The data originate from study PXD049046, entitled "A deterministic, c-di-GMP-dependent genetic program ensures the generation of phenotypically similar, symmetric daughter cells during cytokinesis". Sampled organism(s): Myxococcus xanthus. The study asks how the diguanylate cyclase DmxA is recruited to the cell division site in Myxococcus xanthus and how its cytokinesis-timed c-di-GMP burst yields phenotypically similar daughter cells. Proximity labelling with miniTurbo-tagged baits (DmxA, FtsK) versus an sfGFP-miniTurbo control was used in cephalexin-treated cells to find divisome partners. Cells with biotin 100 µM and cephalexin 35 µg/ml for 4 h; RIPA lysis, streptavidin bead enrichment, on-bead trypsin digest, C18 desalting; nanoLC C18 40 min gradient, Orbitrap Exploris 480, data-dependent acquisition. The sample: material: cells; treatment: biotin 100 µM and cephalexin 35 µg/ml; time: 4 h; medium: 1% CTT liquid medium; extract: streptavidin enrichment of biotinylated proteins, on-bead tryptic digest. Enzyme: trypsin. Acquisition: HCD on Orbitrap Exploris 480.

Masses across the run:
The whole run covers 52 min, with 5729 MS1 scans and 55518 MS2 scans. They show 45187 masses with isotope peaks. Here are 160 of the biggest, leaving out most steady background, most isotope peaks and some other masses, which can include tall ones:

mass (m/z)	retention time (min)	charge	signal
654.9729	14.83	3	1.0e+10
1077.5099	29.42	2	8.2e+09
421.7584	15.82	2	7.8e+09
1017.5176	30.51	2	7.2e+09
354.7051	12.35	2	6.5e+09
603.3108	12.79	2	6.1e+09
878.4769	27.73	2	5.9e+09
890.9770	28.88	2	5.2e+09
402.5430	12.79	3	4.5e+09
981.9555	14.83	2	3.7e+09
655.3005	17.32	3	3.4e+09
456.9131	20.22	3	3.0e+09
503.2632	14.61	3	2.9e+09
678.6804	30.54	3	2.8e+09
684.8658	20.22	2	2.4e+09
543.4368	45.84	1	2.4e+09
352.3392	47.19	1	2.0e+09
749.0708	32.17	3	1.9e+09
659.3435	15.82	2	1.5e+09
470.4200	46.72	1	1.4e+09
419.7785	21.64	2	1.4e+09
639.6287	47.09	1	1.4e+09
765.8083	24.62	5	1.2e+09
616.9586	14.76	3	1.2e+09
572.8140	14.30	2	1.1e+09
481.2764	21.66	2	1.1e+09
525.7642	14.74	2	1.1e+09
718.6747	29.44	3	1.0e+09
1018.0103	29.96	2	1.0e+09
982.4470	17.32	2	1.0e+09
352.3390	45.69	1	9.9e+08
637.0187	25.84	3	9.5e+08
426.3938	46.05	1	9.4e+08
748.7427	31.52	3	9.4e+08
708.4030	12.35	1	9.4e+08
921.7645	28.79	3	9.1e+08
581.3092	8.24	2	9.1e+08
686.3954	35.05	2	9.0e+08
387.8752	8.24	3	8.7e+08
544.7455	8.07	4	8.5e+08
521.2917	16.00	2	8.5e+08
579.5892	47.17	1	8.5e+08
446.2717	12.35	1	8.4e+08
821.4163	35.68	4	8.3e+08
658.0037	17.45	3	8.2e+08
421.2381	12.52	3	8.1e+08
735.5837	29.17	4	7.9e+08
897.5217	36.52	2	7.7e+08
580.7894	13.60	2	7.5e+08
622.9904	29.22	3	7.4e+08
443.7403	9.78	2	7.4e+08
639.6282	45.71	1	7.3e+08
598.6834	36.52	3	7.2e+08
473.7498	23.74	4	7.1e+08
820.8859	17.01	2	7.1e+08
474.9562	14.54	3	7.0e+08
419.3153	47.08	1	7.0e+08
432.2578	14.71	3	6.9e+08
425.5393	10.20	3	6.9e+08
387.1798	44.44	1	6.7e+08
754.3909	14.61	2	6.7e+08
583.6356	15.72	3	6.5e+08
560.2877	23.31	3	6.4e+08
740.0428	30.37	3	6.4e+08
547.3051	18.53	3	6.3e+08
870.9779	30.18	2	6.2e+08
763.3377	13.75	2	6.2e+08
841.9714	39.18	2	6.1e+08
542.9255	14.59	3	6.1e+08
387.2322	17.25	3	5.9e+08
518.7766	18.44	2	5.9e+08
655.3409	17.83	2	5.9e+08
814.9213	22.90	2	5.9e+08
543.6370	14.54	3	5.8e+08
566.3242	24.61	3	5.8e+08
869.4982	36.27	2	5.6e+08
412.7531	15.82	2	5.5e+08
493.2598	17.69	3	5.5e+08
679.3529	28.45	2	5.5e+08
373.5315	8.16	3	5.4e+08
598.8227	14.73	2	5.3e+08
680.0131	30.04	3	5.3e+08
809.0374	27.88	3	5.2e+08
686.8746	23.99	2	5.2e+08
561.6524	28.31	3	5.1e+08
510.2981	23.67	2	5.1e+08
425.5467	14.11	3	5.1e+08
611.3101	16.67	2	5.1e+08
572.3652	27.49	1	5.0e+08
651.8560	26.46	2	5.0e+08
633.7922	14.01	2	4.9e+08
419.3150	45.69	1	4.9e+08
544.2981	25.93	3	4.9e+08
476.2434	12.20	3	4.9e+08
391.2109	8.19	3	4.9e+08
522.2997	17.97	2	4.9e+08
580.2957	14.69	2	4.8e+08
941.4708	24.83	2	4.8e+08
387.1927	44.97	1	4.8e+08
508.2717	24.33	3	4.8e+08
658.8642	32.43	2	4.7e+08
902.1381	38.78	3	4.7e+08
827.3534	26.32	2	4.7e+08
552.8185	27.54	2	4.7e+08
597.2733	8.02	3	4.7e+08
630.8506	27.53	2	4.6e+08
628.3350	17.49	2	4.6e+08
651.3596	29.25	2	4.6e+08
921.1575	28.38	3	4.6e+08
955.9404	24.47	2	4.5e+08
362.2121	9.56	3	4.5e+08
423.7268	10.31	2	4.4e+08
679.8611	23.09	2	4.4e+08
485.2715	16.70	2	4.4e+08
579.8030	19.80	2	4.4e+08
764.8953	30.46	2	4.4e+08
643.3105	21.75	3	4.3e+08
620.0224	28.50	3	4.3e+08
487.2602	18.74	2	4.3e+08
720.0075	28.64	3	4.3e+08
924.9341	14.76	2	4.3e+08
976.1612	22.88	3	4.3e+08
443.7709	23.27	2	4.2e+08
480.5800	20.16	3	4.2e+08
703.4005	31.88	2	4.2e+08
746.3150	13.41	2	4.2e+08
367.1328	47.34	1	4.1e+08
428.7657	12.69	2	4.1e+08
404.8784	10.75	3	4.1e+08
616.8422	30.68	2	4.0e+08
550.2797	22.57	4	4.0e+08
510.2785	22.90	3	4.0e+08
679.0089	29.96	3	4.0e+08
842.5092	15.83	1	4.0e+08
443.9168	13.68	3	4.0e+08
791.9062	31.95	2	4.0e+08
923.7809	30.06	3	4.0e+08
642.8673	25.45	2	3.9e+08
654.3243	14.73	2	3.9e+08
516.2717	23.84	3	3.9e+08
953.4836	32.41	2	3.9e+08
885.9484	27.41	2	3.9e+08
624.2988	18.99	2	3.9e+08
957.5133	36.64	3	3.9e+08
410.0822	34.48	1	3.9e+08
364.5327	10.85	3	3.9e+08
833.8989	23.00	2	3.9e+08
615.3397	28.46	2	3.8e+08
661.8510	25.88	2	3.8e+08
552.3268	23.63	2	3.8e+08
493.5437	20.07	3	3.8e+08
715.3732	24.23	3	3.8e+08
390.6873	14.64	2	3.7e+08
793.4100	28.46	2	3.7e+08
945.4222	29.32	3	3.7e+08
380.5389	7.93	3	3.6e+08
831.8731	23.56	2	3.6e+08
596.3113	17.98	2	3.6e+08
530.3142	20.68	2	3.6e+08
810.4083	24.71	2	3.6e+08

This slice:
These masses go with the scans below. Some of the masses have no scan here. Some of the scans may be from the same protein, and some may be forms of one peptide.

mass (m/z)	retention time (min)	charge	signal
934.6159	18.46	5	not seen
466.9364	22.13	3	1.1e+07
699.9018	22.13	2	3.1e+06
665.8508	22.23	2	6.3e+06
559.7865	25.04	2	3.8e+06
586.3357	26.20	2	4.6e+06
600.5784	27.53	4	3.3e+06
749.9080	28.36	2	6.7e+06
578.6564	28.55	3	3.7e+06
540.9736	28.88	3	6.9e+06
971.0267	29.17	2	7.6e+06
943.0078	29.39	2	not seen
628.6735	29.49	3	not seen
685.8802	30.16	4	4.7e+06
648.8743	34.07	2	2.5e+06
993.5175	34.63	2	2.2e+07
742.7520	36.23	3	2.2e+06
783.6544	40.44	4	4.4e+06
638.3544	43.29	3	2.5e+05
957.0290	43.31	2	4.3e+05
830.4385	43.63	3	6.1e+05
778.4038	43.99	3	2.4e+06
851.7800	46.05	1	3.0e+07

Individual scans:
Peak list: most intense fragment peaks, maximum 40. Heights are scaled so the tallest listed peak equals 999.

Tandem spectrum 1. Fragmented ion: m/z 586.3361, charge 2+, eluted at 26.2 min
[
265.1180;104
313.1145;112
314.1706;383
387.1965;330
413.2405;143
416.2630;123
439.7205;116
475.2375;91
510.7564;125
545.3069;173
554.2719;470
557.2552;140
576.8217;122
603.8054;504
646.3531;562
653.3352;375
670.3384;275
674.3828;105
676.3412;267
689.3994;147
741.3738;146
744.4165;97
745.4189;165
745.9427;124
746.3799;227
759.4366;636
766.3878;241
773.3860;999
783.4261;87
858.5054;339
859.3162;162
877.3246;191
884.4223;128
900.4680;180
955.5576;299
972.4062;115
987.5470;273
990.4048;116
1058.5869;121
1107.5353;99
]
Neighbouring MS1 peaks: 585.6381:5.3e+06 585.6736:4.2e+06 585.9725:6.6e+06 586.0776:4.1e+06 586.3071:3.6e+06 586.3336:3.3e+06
Identified fragments: y4 (416.2630) | y5 +E (545.3069) | y6 +T (646.3531) | y7 +L (759.4366) | y8 +V (858.5054) | y9 +E (987.5470) | y10 +A (1058.5869) | b3 +LAE (314.1706) | b4 +V (413.2405)
What it could be:
1) LAEVLTEALGR [near certain, 99%]
From: 4-hydroxy-tetrahydrodipicolinate reductase (dapB, Q1CZV9)

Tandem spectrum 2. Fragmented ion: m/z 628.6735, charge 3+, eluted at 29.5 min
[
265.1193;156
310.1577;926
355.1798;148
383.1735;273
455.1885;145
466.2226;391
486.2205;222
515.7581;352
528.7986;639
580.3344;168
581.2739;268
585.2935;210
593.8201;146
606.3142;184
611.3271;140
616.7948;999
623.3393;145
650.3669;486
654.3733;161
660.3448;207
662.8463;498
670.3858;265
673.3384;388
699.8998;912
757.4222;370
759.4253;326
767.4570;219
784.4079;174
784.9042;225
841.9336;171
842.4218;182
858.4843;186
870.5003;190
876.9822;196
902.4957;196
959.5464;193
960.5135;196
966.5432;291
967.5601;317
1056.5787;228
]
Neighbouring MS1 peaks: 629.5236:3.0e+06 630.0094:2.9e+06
Identified fragments: y10++ (593.8201) | y11++ +I (650.3669) | y12++ +V (699.8998) | y13++ +K(+226.08) (876.9822) | b2 +MK(+226.08) (486.2205) | b3 +V (585.2935) | b6 +ILR (967.5601) | b8++ +ED (606.3142) | b9++ +I (662.8463) | b11++ +EN (784.4079) | b11++ 13C (784.9042)
What it could be:
1) MK(+226.08)VILREDIENLGK [very likely, 90%]
From: Large ribosomal subunit protein bL9 (rplI, Q1D289)

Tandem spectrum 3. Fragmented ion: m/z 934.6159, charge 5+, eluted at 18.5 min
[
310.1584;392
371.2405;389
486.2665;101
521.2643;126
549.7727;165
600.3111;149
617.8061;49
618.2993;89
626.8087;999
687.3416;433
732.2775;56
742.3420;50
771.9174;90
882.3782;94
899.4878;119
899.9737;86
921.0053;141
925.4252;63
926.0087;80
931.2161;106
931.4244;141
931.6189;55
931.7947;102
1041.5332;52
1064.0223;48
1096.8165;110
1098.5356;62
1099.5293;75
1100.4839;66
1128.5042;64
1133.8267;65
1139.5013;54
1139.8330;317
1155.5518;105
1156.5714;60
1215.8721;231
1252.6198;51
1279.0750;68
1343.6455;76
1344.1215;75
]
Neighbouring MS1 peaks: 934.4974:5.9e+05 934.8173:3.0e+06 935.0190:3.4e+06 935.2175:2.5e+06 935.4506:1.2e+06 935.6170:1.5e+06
Identified fragments: none
What it could be: unidentified

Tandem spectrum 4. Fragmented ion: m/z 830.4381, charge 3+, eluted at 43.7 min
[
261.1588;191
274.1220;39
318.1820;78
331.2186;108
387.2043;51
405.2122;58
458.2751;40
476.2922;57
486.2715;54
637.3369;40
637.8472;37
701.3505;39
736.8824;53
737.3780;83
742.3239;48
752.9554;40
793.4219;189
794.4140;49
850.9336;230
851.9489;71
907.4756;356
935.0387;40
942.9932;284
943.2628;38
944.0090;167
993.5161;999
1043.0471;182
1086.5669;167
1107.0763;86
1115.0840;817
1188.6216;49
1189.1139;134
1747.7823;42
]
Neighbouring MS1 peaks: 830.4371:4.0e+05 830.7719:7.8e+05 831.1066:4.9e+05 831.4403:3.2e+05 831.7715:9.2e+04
Identified fragments: y2 +RR (331.2186) | y13++ (701.3505) | y14++ +A (736.8824) | y15++ +I (793.4219) | y16++ +D (850.9336) | y17++ +L (907.4756) | y18++ +A (942.9932) | y19++ +T (993.5161) | y20++ +V (1043.0471) | y21++ +S (1086.5669) | y22++ +G (1115.0840) | y23++ +F (1188.6216) | b2 +LF (261.1588) | b3 +G (318.1820) | b4 +S (405.2122) | b4-H2O (387.2043) | b5-H2O (486.2715) | y14++ 13C (737.3780) | y23++ 13C (1189.1139)
What it could be:
1) LFGSVTALDIAEAVAAEGQSIDRR [near certain, 99%]
From: Large ribosomal subunit protein bL9 (rplI, Q1D289)

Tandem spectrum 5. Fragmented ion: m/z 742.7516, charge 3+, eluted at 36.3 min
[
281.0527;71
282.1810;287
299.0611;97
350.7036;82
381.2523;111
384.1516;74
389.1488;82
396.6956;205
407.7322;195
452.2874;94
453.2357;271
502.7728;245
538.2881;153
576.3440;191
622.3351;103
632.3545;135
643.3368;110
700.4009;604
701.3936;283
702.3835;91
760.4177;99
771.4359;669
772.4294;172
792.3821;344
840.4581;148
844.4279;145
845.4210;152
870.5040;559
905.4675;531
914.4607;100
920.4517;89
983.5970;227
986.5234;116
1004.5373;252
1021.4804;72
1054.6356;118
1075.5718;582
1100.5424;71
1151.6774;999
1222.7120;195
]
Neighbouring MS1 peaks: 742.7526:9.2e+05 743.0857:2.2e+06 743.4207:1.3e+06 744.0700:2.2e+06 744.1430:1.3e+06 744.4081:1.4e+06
Identified fragments: y6 (700.4009) | y6++ (350.7036) | y7 +A (771.4359) | y8 +V (870.5040) | y9 +L (983.5970) | y10 +A (1054.6356) | y11 +P (1151.6774) | y11++ (576.3440) | y12 +A (1222.7120) | b7 (632.3545) | b8 +C(+57.02) (792.3821) | b8++ (396.6956) | b9 +L (905.4675) | b9++ (453.2357) | b10 +V (1004.5373) | b10++ (502.7728) | b11 +A (1075.5718) | b11++ (538.2881) | b13++ +PA (622.3351) | b10-H2O (986.5234) | PAL internal (282.1810) | LVAP internal (381.2523) | PALVA internal (452.2874)
What it could be:
1) HPAVGGLC(+57.02)LVAPALVAPEVLSR [very likely, 90%]
From: Alpha/beta hydrolase (BHS09_16080, A0AAE6FZV0)

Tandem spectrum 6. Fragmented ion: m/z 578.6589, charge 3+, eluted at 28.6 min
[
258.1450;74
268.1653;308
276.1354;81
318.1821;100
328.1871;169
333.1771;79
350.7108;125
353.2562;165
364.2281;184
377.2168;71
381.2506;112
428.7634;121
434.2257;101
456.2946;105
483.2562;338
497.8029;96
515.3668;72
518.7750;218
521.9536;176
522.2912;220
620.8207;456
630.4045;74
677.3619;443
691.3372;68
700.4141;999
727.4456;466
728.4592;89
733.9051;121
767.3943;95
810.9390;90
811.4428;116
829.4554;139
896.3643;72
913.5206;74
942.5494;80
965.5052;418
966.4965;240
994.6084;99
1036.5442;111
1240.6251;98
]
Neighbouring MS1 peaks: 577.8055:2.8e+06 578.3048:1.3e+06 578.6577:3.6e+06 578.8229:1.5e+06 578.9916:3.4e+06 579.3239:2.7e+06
Identified fragments: y6++ (377.2168) | y8 +PD (965.5052) | y8++ (483.2562) | y9 +A (1036.5442) | y9++ (518.7750) | y11 +GF (1240.6251) | y11++ (620.8207) | y12++ +L (677.3619) | y13++ +L (733.9051) | y14+++ +P (521.9536) | y15++ +G (810.9390) | b3 +LGP (268.1653) | b4 +L (381.2506) | y2-NH3 (258.1450) | a4 (353.2562) | GFA internal (276.1354) | LGF internal (318.1821) | PDHEVL internal (691.3372) | y14+++ 13C (522.2912) | y15++ 13C (811.4428)
What it could be:
1) LGPLLGFAPDHEVLQK [very likely, 90%]
From: Polyketide synthase (MXAN_4297, Q1D4F1)
Likely interfering peptide: VDLEPFPALR, charge 2, m/z 578.82; its peaks: b3 (328.1871) | y4 (456.2946) | y6 (700.4141) | y7 (829.4554)

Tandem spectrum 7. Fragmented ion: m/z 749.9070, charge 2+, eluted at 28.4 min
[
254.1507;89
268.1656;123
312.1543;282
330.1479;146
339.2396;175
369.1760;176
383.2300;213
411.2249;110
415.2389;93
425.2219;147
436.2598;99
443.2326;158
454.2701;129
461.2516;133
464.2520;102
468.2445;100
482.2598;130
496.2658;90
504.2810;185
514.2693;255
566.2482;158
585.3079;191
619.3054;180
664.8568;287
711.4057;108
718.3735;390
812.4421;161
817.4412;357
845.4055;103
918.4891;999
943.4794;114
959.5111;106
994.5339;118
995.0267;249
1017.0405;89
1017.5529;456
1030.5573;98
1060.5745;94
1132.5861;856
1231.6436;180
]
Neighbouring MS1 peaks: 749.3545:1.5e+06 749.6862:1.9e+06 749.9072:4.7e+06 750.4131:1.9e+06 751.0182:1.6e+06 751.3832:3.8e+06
Identified fragments: y4 (504.2810) | y5 +D (619.3054) | y6 +V (718.3735) | y7 +V (817.4412) | y8 +T (918.4891) | y9 +V (1017.5529) | y10 +D (1132.5861) | y11 +V (1231.6436) | y12++ +P (664.8568) | b3 +LGP (268.1656) | b5 +VD (482.2598) | b5-H2O (464.2520) | GPV internal (254.1507) | PVD internal (312.1543) | GPVD internal (369.1760) | PVDV internal (411.2249)
What it could be:
1) LGPVDVTVVDSLER [near certain, 99%]
From: 4-hydroxy-tetrahydrodipicolinate reductase (dapB, Q1CZV9)

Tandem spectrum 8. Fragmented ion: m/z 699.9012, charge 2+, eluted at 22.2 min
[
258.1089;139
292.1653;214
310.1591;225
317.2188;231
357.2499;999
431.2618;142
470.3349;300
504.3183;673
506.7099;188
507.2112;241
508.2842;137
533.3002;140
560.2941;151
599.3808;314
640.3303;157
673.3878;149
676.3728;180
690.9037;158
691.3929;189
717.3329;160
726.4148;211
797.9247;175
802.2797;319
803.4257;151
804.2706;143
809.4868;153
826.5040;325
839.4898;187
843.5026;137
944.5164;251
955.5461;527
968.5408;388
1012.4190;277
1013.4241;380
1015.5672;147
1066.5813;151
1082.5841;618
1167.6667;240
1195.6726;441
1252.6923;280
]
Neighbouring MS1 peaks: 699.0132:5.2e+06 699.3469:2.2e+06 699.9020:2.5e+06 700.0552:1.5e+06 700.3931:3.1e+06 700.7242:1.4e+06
Identified fragments: y3 +LGK (317.2188) | y4 +N (431.2618) | y6 +IE (673.3878) | b6 (726.4148) | b8 +IE (968.5408) | b9 +N (1082.5841) | b10 +L (1195.6726) | b11 +G (1252.6923) | a10 (1167.6667) | p-NH3++ (691.3929)
What it could be:
1) VILREDIENLGK [near certain, 99%]
From: Large ribosomal subunit protein bL9 (rplI, Q1D289)

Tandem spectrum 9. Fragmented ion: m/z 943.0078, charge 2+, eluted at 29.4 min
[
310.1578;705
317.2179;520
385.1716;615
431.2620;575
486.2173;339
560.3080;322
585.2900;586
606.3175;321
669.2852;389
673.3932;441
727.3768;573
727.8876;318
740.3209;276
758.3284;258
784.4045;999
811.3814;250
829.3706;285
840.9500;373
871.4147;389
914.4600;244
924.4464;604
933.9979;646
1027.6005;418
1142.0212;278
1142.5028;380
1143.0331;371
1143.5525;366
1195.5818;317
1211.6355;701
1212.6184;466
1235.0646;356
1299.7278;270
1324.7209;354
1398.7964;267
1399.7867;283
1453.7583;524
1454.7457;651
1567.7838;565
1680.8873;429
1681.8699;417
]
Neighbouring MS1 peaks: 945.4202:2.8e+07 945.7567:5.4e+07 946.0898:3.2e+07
Identified fragments: y3 +LGK (317.2179) | y4 +N (431.2620) | y5 +E (560.3080) | y6 +I (673.3932) | y11 (1299.7278) | y12 +V (1398.7964) | b2 +MK(+226.08) (486.2173) | b3 +V (585.2900) | b8 (1211.6355) | b8++ (606.3175) | b9 +I (1324.7209) | b10 +E (1453.7583) | b10++ (727.3768) | b11 +N (1567.7838) | b11++ (784.4045) | b12 +L (1680.8873) | b12++ (840.9500) | p-NH3++ (933.9979)
What it could be:
1) MK(+226.08)VILREDIENLGK via the M+1 peak [very likely, 90%]
From: Large ribosomal subunit protein bL9 (rplI, Q1D289)

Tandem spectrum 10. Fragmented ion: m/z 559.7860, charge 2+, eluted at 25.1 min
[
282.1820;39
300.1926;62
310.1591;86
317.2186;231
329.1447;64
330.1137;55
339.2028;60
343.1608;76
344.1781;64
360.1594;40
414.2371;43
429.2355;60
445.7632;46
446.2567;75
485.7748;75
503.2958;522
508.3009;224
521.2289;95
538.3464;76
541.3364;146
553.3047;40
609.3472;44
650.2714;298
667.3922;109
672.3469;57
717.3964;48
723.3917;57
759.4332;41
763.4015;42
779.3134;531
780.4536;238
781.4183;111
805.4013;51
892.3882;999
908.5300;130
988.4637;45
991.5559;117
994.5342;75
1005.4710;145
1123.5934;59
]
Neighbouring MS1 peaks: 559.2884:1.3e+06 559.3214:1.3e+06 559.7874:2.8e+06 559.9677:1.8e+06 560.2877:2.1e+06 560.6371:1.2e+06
Identified fragments: y3 +C(+57.02)WR (521.2289) | y4 +E (650.2714) | y5 +E (779.3134) | y7-NH3 (988.4637)
What it could be:
1) LLLEEC(+57.02)WR [near certain, 99%]
From: Polyketide synthase (MXAN_4297, Q1D4F1)

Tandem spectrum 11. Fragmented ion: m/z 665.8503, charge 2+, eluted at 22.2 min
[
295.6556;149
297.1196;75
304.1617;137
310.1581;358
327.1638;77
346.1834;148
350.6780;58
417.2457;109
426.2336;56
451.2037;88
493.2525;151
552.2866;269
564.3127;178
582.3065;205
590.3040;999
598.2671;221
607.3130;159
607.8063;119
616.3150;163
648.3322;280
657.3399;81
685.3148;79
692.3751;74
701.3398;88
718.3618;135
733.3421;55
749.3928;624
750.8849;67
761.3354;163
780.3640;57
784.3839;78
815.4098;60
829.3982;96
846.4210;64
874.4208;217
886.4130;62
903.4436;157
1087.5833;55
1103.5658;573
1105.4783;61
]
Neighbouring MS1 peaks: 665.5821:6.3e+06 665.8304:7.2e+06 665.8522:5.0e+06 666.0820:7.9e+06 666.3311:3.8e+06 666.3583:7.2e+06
Identified fragments: y2 +ER (304.1617) | y3 +L (417.2457) | y4 +F (564.3127) | y5 +Q (692.3751) | y6 +G (749.3928) | y7 +K(+226.08) (1103.5658) | y7++ (552.2866) | y8++ +Q (616.3150) | b3 +VQK(+226.08) (582.3065) | y8-H2O++ (607.3130) | y8-NH3++ (607.8063) | p-NH3++ (657.3399)
What it could be:
1) VQK(+226.08)GQFLER [very likely, 90%]
From: Alpha/beta hydrolase (BHS09_16080, A0AAE6FZV0)

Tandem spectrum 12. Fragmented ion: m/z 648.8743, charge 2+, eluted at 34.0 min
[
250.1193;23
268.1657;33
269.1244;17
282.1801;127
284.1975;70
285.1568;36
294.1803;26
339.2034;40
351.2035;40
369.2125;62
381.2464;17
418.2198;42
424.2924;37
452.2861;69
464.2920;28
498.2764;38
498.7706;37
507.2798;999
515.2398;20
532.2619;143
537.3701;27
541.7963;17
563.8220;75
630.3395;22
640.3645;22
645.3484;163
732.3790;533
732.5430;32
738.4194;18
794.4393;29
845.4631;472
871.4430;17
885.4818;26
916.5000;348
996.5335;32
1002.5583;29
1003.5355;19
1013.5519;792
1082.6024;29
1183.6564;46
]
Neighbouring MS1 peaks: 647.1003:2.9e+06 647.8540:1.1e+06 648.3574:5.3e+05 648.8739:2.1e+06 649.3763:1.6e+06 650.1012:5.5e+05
Identified fragments: y3 +WGR (418.2198) | y4 +N (532.2619) | y5 +I (645.3484) | y6 +S (732.3790) | y7 +L (845.4631) | y8 +A (916.5000) | y9 +P (1013.5519) | y9++ (507.2798) | y10++ +L (563.8220) | y11 +G (1183.6564) | b3 +LGL (284.1975) | b4 +P (381.2464) | b5 +A (452.2861) | y4-NH3 (515.2398) | y9-NH3 (996.5335) | y9-H2O++ (498.2764) | y9-NH3++ (498.7706) | a5 (424.2924) | p-NH3++ (640.3645) | GLP internal (268.1657) | LPA internal (282.1801) | GLPA internal (339.2034) | PALS internal (369.2125)
What it could be:
1) LGLPALSINWGR [near certain, 99%]
From: Polyketide synthase (MXAN_4297, Q1D4F1)

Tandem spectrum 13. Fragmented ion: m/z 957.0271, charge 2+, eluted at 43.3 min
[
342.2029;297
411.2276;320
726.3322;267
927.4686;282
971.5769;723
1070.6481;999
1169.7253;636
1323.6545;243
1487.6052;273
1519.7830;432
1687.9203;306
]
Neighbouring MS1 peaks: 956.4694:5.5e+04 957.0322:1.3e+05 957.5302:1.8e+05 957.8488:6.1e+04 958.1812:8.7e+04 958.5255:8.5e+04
Identified fragments: y9 (971.5769) | y10 +V (1070.6481) | y11 +V (1169.7253) | b3 +ILD (342.2029) | b7-H2O (726.3322)
What it could be:
1) ILDEDGTVVAEVEGLLLK [toss-up, 60%]
From: Polyketide synthase (MXAN_4297, Q1D4F1), if the peptide is right

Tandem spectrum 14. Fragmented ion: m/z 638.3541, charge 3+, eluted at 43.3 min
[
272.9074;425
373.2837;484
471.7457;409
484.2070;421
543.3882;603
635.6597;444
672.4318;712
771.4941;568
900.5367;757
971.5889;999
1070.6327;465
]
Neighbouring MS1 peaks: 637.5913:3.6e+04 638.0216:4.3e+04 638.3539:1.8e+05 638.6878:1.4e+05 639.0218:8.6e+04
Identified fragments: y3 +LLK (373.2837) | y5 +GL (543.3882) | y6 +E (672.4318) | y7 +V (771.4941) | y8 +E (900.5367) | y9 +A (971.5889) | y10 +V (1070.6327)
What it could be:
1) ILDEDGTVVAEVEGLLLK [very likely, 90%]
From: Polyketide synthase (MXAN_4297, Q1D4F1)

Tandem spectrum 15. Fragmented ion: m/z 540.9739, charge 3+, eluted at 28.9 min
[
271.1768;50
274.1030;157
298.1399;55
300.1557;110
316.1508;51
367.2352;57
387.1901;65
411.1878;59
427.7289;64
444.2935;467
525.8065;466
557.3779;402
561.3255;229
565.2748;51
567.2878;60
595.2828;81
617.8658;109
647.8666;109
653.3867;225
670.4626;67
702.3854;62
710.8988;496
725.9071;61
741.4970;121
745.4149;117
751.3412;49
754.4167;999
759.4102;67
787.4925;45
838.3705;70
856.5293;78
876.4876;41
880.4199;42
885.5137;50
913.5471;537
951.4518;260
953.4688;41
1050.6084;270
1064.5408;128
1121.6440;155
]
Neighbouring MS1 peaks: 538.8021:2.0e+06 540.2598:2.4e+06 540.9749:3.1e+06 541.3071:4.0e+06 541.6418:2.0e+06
Identified fragments: y4 (444.2935) | y5 +L (557.3779) | y6 +I (670.4626) | y7 +A (741.4970) | y8 +D (856.5293) | y9 +G (913.5471) | y10 +H (1050.6084) | y10++ (525.8065) | y11 +A (1121.6440) | y11++ (561.3255) | y12++ +L (617.8658) | y13++ +A (653.3867) | y14++ +D (710.8988) | y15++ +S (754.4167) | b3 +LSD (316.1508) | b4 +A (387.1901) | b9 (880.4199) | b10 +A (951.4518) | b11 +I (1064.5408) | y2-NH3 (271.1768) | y14-NH3++ (702.3854) | y15-H2O++ (745.4149) | b3-H2O (298.1399) | SDA internal (274.1030) | DAL internal (300.1557)
What it could be:
1) LSDALAHGDAILGVIR [near certain, 99%]
From: Polyketide synthase (MXAN_4297, Q1D4F1)

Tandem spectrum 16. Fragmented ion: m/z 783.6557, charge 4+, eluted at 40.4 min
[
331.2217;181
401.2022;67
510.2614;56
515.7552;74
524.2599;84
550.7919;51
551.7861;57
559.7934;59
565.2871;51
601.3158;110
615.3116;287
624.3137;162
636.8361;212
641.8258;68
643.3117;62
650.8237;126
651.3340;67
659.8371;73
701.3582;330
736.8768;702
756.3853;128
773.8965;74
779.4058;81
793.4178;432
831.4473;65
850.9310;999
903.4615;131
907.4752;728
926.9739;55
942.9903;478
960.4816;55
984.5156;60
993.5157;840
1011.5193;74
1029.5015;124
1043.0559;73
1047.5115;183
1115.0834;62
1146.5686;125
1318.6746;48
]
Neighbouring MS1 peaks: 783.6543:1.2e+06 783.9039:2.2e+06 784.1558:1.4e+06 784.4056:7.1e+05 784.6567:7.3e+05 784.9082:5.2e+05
Relative to scan 4, this peptide measures about 642.30 Da heavier. The peaks in common include scan 4's y14++, y15++, y16++, y17++, y18++, y19++, y20++ and y22++. Moved by the same mass: scan 4's b2 to 903.4615 (b8 here), b3 to 960.4816 (b9 here), b4 to 1047.5115 (b10 here).
Identified fragments: y2 +RR (331.2217) | y7 (831.4473) | y10++ +AAE (551.7861) | y11++ +V (601.3158) | y12++ +A (636.8361) | y13++ +E (701.3582) | y14++ +A (736.8768) | y15++ +I (793.4178) | y16++ +D (850.9310) | y17++ +L (907.4752) | y18++ +A (942.9903) | y19++ +T (993.5157) | y20++ +V (1043.0559) | y22++ +GS (1115.0834) | y29+++ (1011.5193) | b6 (643.3117) | b7 +L (756.3853) | b8 +F (903.4615) | b9 +G (960.4816) | b10 +S (1047.5115) | b10++ (524.2599) | b11 +V (1146.5686) | b12++ +T (624.3137) | b13 +A (1318.6746) | b13++ (659.8371) | b15++ +LD (773.8965) | y19-H2O++ (984.5156) | b10-H2O (1029.5015) | b10-NH3++ (515.7552) | b11-NH3++ (565.2871) | b12-H2O++ (615.3116) | b13-H2O++ (650.8237) | b13-NH3++ (651.3340) | p-NH3++++ (779.4058) | TALD internal (401.2022)
What it could be:
1) VGDQDKLFGSVTALDIAEAVAAEGQSIDRR [near certain, 99%]
From: Large ribosomal subunit protein bL9 (rplI, Q1D289)

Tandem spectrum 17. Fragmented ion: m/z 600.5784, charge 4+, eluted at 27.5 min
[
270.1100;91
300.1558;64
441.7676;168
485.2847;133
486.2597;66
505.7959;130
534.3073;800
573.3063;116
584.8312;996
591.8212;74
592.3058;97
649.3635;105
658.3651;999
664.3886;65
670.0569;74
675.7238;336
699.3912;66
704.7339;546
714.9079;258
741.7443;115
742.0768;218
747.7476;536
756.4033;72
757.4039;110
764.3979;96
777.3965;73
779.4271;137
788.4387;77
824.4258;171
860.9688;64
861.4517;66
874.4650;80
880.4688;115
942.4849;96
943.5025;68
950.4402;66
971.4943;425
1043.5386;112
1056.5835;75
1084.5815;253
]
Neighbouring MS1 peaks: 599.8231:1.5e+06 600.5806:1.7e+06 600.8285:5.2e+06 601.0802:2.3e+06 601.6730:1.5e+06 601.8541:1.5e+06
Identified fragments: y5 (485.2847) | y9++ (441.7676) | y10++ +Q (505.7959) | y11++ +G (534.3073) | y12++ +T (584.8312) | y13++ +F (658.3651) | y14++ +L (714.9079) | y15++ +F (788.4387) | y19+++ (675.7238) | y20+++ +S (704.7339) | y21+++ +E (747.7476) | b8 (824.4258) | b9 +F (971.4943) | b10 +L (1084.5815) | y13-H2O++ (649.3635) | b3-H2O (270.1100) | a9 (943.5025) | a10 (1056.5835)
What it could be:
1) GTESPRPVFLFTGQGALRPGVGR [near certain, 99%]
From: Polyketide synthase (MXAN_4297, Q1D4F1)

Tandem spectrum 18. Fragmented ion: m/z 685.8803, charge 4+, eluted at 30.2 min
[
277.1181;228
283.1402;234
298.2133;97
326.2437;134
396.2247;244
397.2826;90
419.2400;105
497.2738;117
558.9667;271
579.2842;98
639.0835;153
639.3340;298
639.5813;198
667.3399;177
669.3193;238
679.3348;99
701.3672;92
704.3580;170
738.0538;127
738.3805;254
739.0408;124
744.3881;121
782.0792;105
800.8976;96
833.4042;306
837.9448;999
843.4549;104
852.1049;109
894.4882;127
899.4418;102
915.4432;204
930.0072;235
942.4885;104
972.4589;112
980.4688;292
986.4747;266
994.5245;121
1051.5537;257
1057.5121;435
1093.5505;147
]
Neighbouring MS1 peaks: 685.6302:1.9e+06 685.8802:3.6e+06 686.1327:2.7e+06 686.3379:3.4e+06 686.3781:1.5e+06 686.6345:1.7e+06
Identified fragments: y14++ (837.9448) | y14+++ (558.9667) | y15++ +I (894.4882) | y16++ +A (930.0072) | y17++ +E (994.5245) | y18++ +N (1051.5537) | y18+++ (701.3672) | b3 +VLL (326.2437) | b4 +A (397.2826) | LLA internal (298.2133) | IPAH internal (419.2400)
What it could be:
1) VLLALQNEAIPAHLNFERPNPNIR via the M+1 peak [very likely, 85%]
From: Polyketide synthase (MXAN_4297, Q1D4F1)

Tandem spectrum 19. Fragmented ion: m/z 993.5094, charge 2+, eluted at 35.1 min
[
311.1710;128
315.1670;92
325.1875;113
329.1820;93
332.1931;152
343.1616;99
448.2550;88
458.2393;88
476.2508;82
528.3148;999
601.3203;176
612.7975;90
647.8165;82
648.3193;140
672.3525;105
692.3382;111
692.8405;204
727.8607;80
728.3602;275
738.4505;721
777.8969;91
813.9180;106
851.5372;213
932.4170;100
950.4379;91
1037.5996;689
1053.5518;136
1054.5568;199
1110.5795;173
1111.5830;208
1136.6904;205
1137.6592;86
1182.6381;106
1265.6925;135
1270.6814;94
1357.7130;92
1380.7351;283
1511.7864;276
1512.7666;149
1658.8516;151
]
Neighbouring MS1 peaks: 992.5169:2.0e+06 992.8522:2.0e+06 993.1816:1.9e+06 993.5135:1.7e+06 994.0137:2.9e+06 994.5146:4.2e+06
Identified fragments: y11 (1270.6814) | y12 +S (1357.7130) | b3 +DQV (343.1616) | y14-H2O++ (777.8969) | y15-NH3++ (813.9180) | a3 (315.1670)
What it could be:
1) DQVASQSGPWLLLVDSDR [toss-up, 60%]
2) VAELGQQM(+15.99)RRPEVVSDR [long shot, 10%]
From: Polyketide synthase (MXAN_4297, Q1D4F1), if the peptide is right

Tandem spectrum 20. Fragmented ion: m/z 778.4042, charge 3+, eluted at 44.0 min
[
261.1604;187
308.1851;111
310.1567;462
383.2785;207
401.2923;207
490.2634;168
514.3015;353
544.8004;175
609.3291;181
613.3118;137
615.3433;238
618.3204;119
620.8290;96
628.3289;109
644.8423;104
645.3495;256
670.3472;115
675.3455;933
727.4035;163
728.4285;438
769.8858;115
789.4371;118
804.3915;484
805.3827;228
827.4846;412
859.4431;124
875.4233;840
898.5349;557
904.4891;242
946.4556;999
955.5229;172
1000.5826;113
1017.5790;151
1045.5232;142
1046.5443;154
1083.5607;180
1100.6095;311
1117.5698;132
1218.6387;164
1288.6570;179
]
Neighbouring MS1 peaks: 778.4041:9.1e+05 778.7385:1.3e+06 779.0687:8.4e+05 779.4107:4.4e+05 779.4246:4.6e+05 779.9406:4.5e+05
Identified fragments: y4 (490.2634) | y5 +Q (618.3204) | y6 +G (675.3455) | y7 +E (804.3915) | y8 +A (875.4233) | y9 +A (946.4556) | y10 +V (1045.5232) | b2 +LF (261.1604) | b8 (789.4371) | b9 +D (904.4891) | b10 +I (1017.5790) | b13 +AEA (1288.6570)
What it could be:
1) LFGSVTALDIAEAVAAEGQSIDR [near certain, 99%]
From: Large ribosomal subunit protein bL9 (rplI, Q1D289)

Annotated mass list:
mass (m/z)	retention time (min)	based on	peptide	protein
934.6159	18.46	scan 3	no label	-
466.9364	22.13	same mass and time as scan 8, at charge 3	VILREDIENLGK	rplI
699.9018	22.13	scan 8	VILREDIENLGK	rplI
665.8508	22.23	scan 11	VQK(+226.08)GQFLER	Alpha/beta hydrolase (A0AAE6FZV0)
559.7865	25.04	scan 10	LLLEEC(+57.02)WR	Polyketide synthase (Q1D4F1)
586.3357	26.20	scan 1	LAEVLTEALGR	dapB
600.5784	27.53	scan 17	GTESPRPVFLFTGQGALRPGVGR	Polyketide synthase (Q1D4F1)
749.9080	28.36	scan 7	LGPVDVTVVDSLER	dapB
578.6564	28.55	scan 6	LGPLLGFAPDHEVLQK	Polyketide synthase (Q1D4F1)
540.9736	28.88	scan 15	LSDALAHGDAILGVIR	Polyketide synthase (Q1D4F1)
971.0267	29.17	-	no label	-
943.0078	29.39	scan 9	MK(+226.08)VILREDIENLGK via the M+1 peak	rplI
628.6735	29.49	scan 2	MK(+226.08)VILREDIENLGK	rplI
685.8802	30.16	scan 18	VLLALQNEAIPAHLNFERPNPNIR via the M+1 peak	Polyketide synthase (Q1D4F1)
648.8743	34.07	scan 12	LGLPALSINWGR	Polyketide synthase (Q1D4F1)
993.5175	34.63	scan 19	DQVASQSGPWLLLVDSDR (uncertain)	Polyketide synthase (Q1D4F1), if the peptide is right
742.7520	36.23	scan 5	HPAVGGLC(+57.02)LVAPALVAPEVLSR	Alpha/beta hydrolase (A0AAE6FZV0)
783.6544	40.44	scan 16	VGDQDKLFGSVTALDIAEAVAAEGQSIDRR	rplI
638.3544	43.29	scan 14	ILDEDGTVVAEVEGLLLK	Polyketide synthase (Q1D4F1)
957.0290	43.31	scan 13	ILDEDGTVVAEVEGLLLK (uncertain)	Polyketide synthase (Q1D4F1), if the peptide is right
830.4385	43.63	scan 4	LFGSVTALDIAEAVAAEGQSIDRR	rplI
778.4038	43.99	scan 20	LFGSVTALDIAEAVAAEGQSIDR	rplI
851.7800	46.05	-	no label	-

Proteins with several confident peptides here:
- Scans 1 and 7: 2 peptides of 4-hydroxy-tetrahydrodipicolinate reductase (dapB, Q1CZV9). These scans cover residues 51-64 and 172-182 of its 271 residues.
- Scans 2, 4, 8, 9, 16 and 20: 5 peptides of Large ribosomal subunit protein bL9 (rplI, Q1D289). These scans cover residues 1-14 and 83-112 of its 147 residues.
- Scans 5 and 11: 2 peptides of Alpha/beta hydrolase (BHS09_16080, A0AAE6FZV0). These scans cover residues 2-10 and 126-147 of its 210 residues.
- Scans 6, 10, 12, 14, 15, 17 and 18: 7 peptides of Polyketide synthase (MXAN_4297, Q1D4F1). These scans cover residues 124-131, 277-292, 390-413, 550-572, 1191-1208, 1621-1632 and 1740-1755 of its 1829 residues. Scans 13 and 19 may belong here too.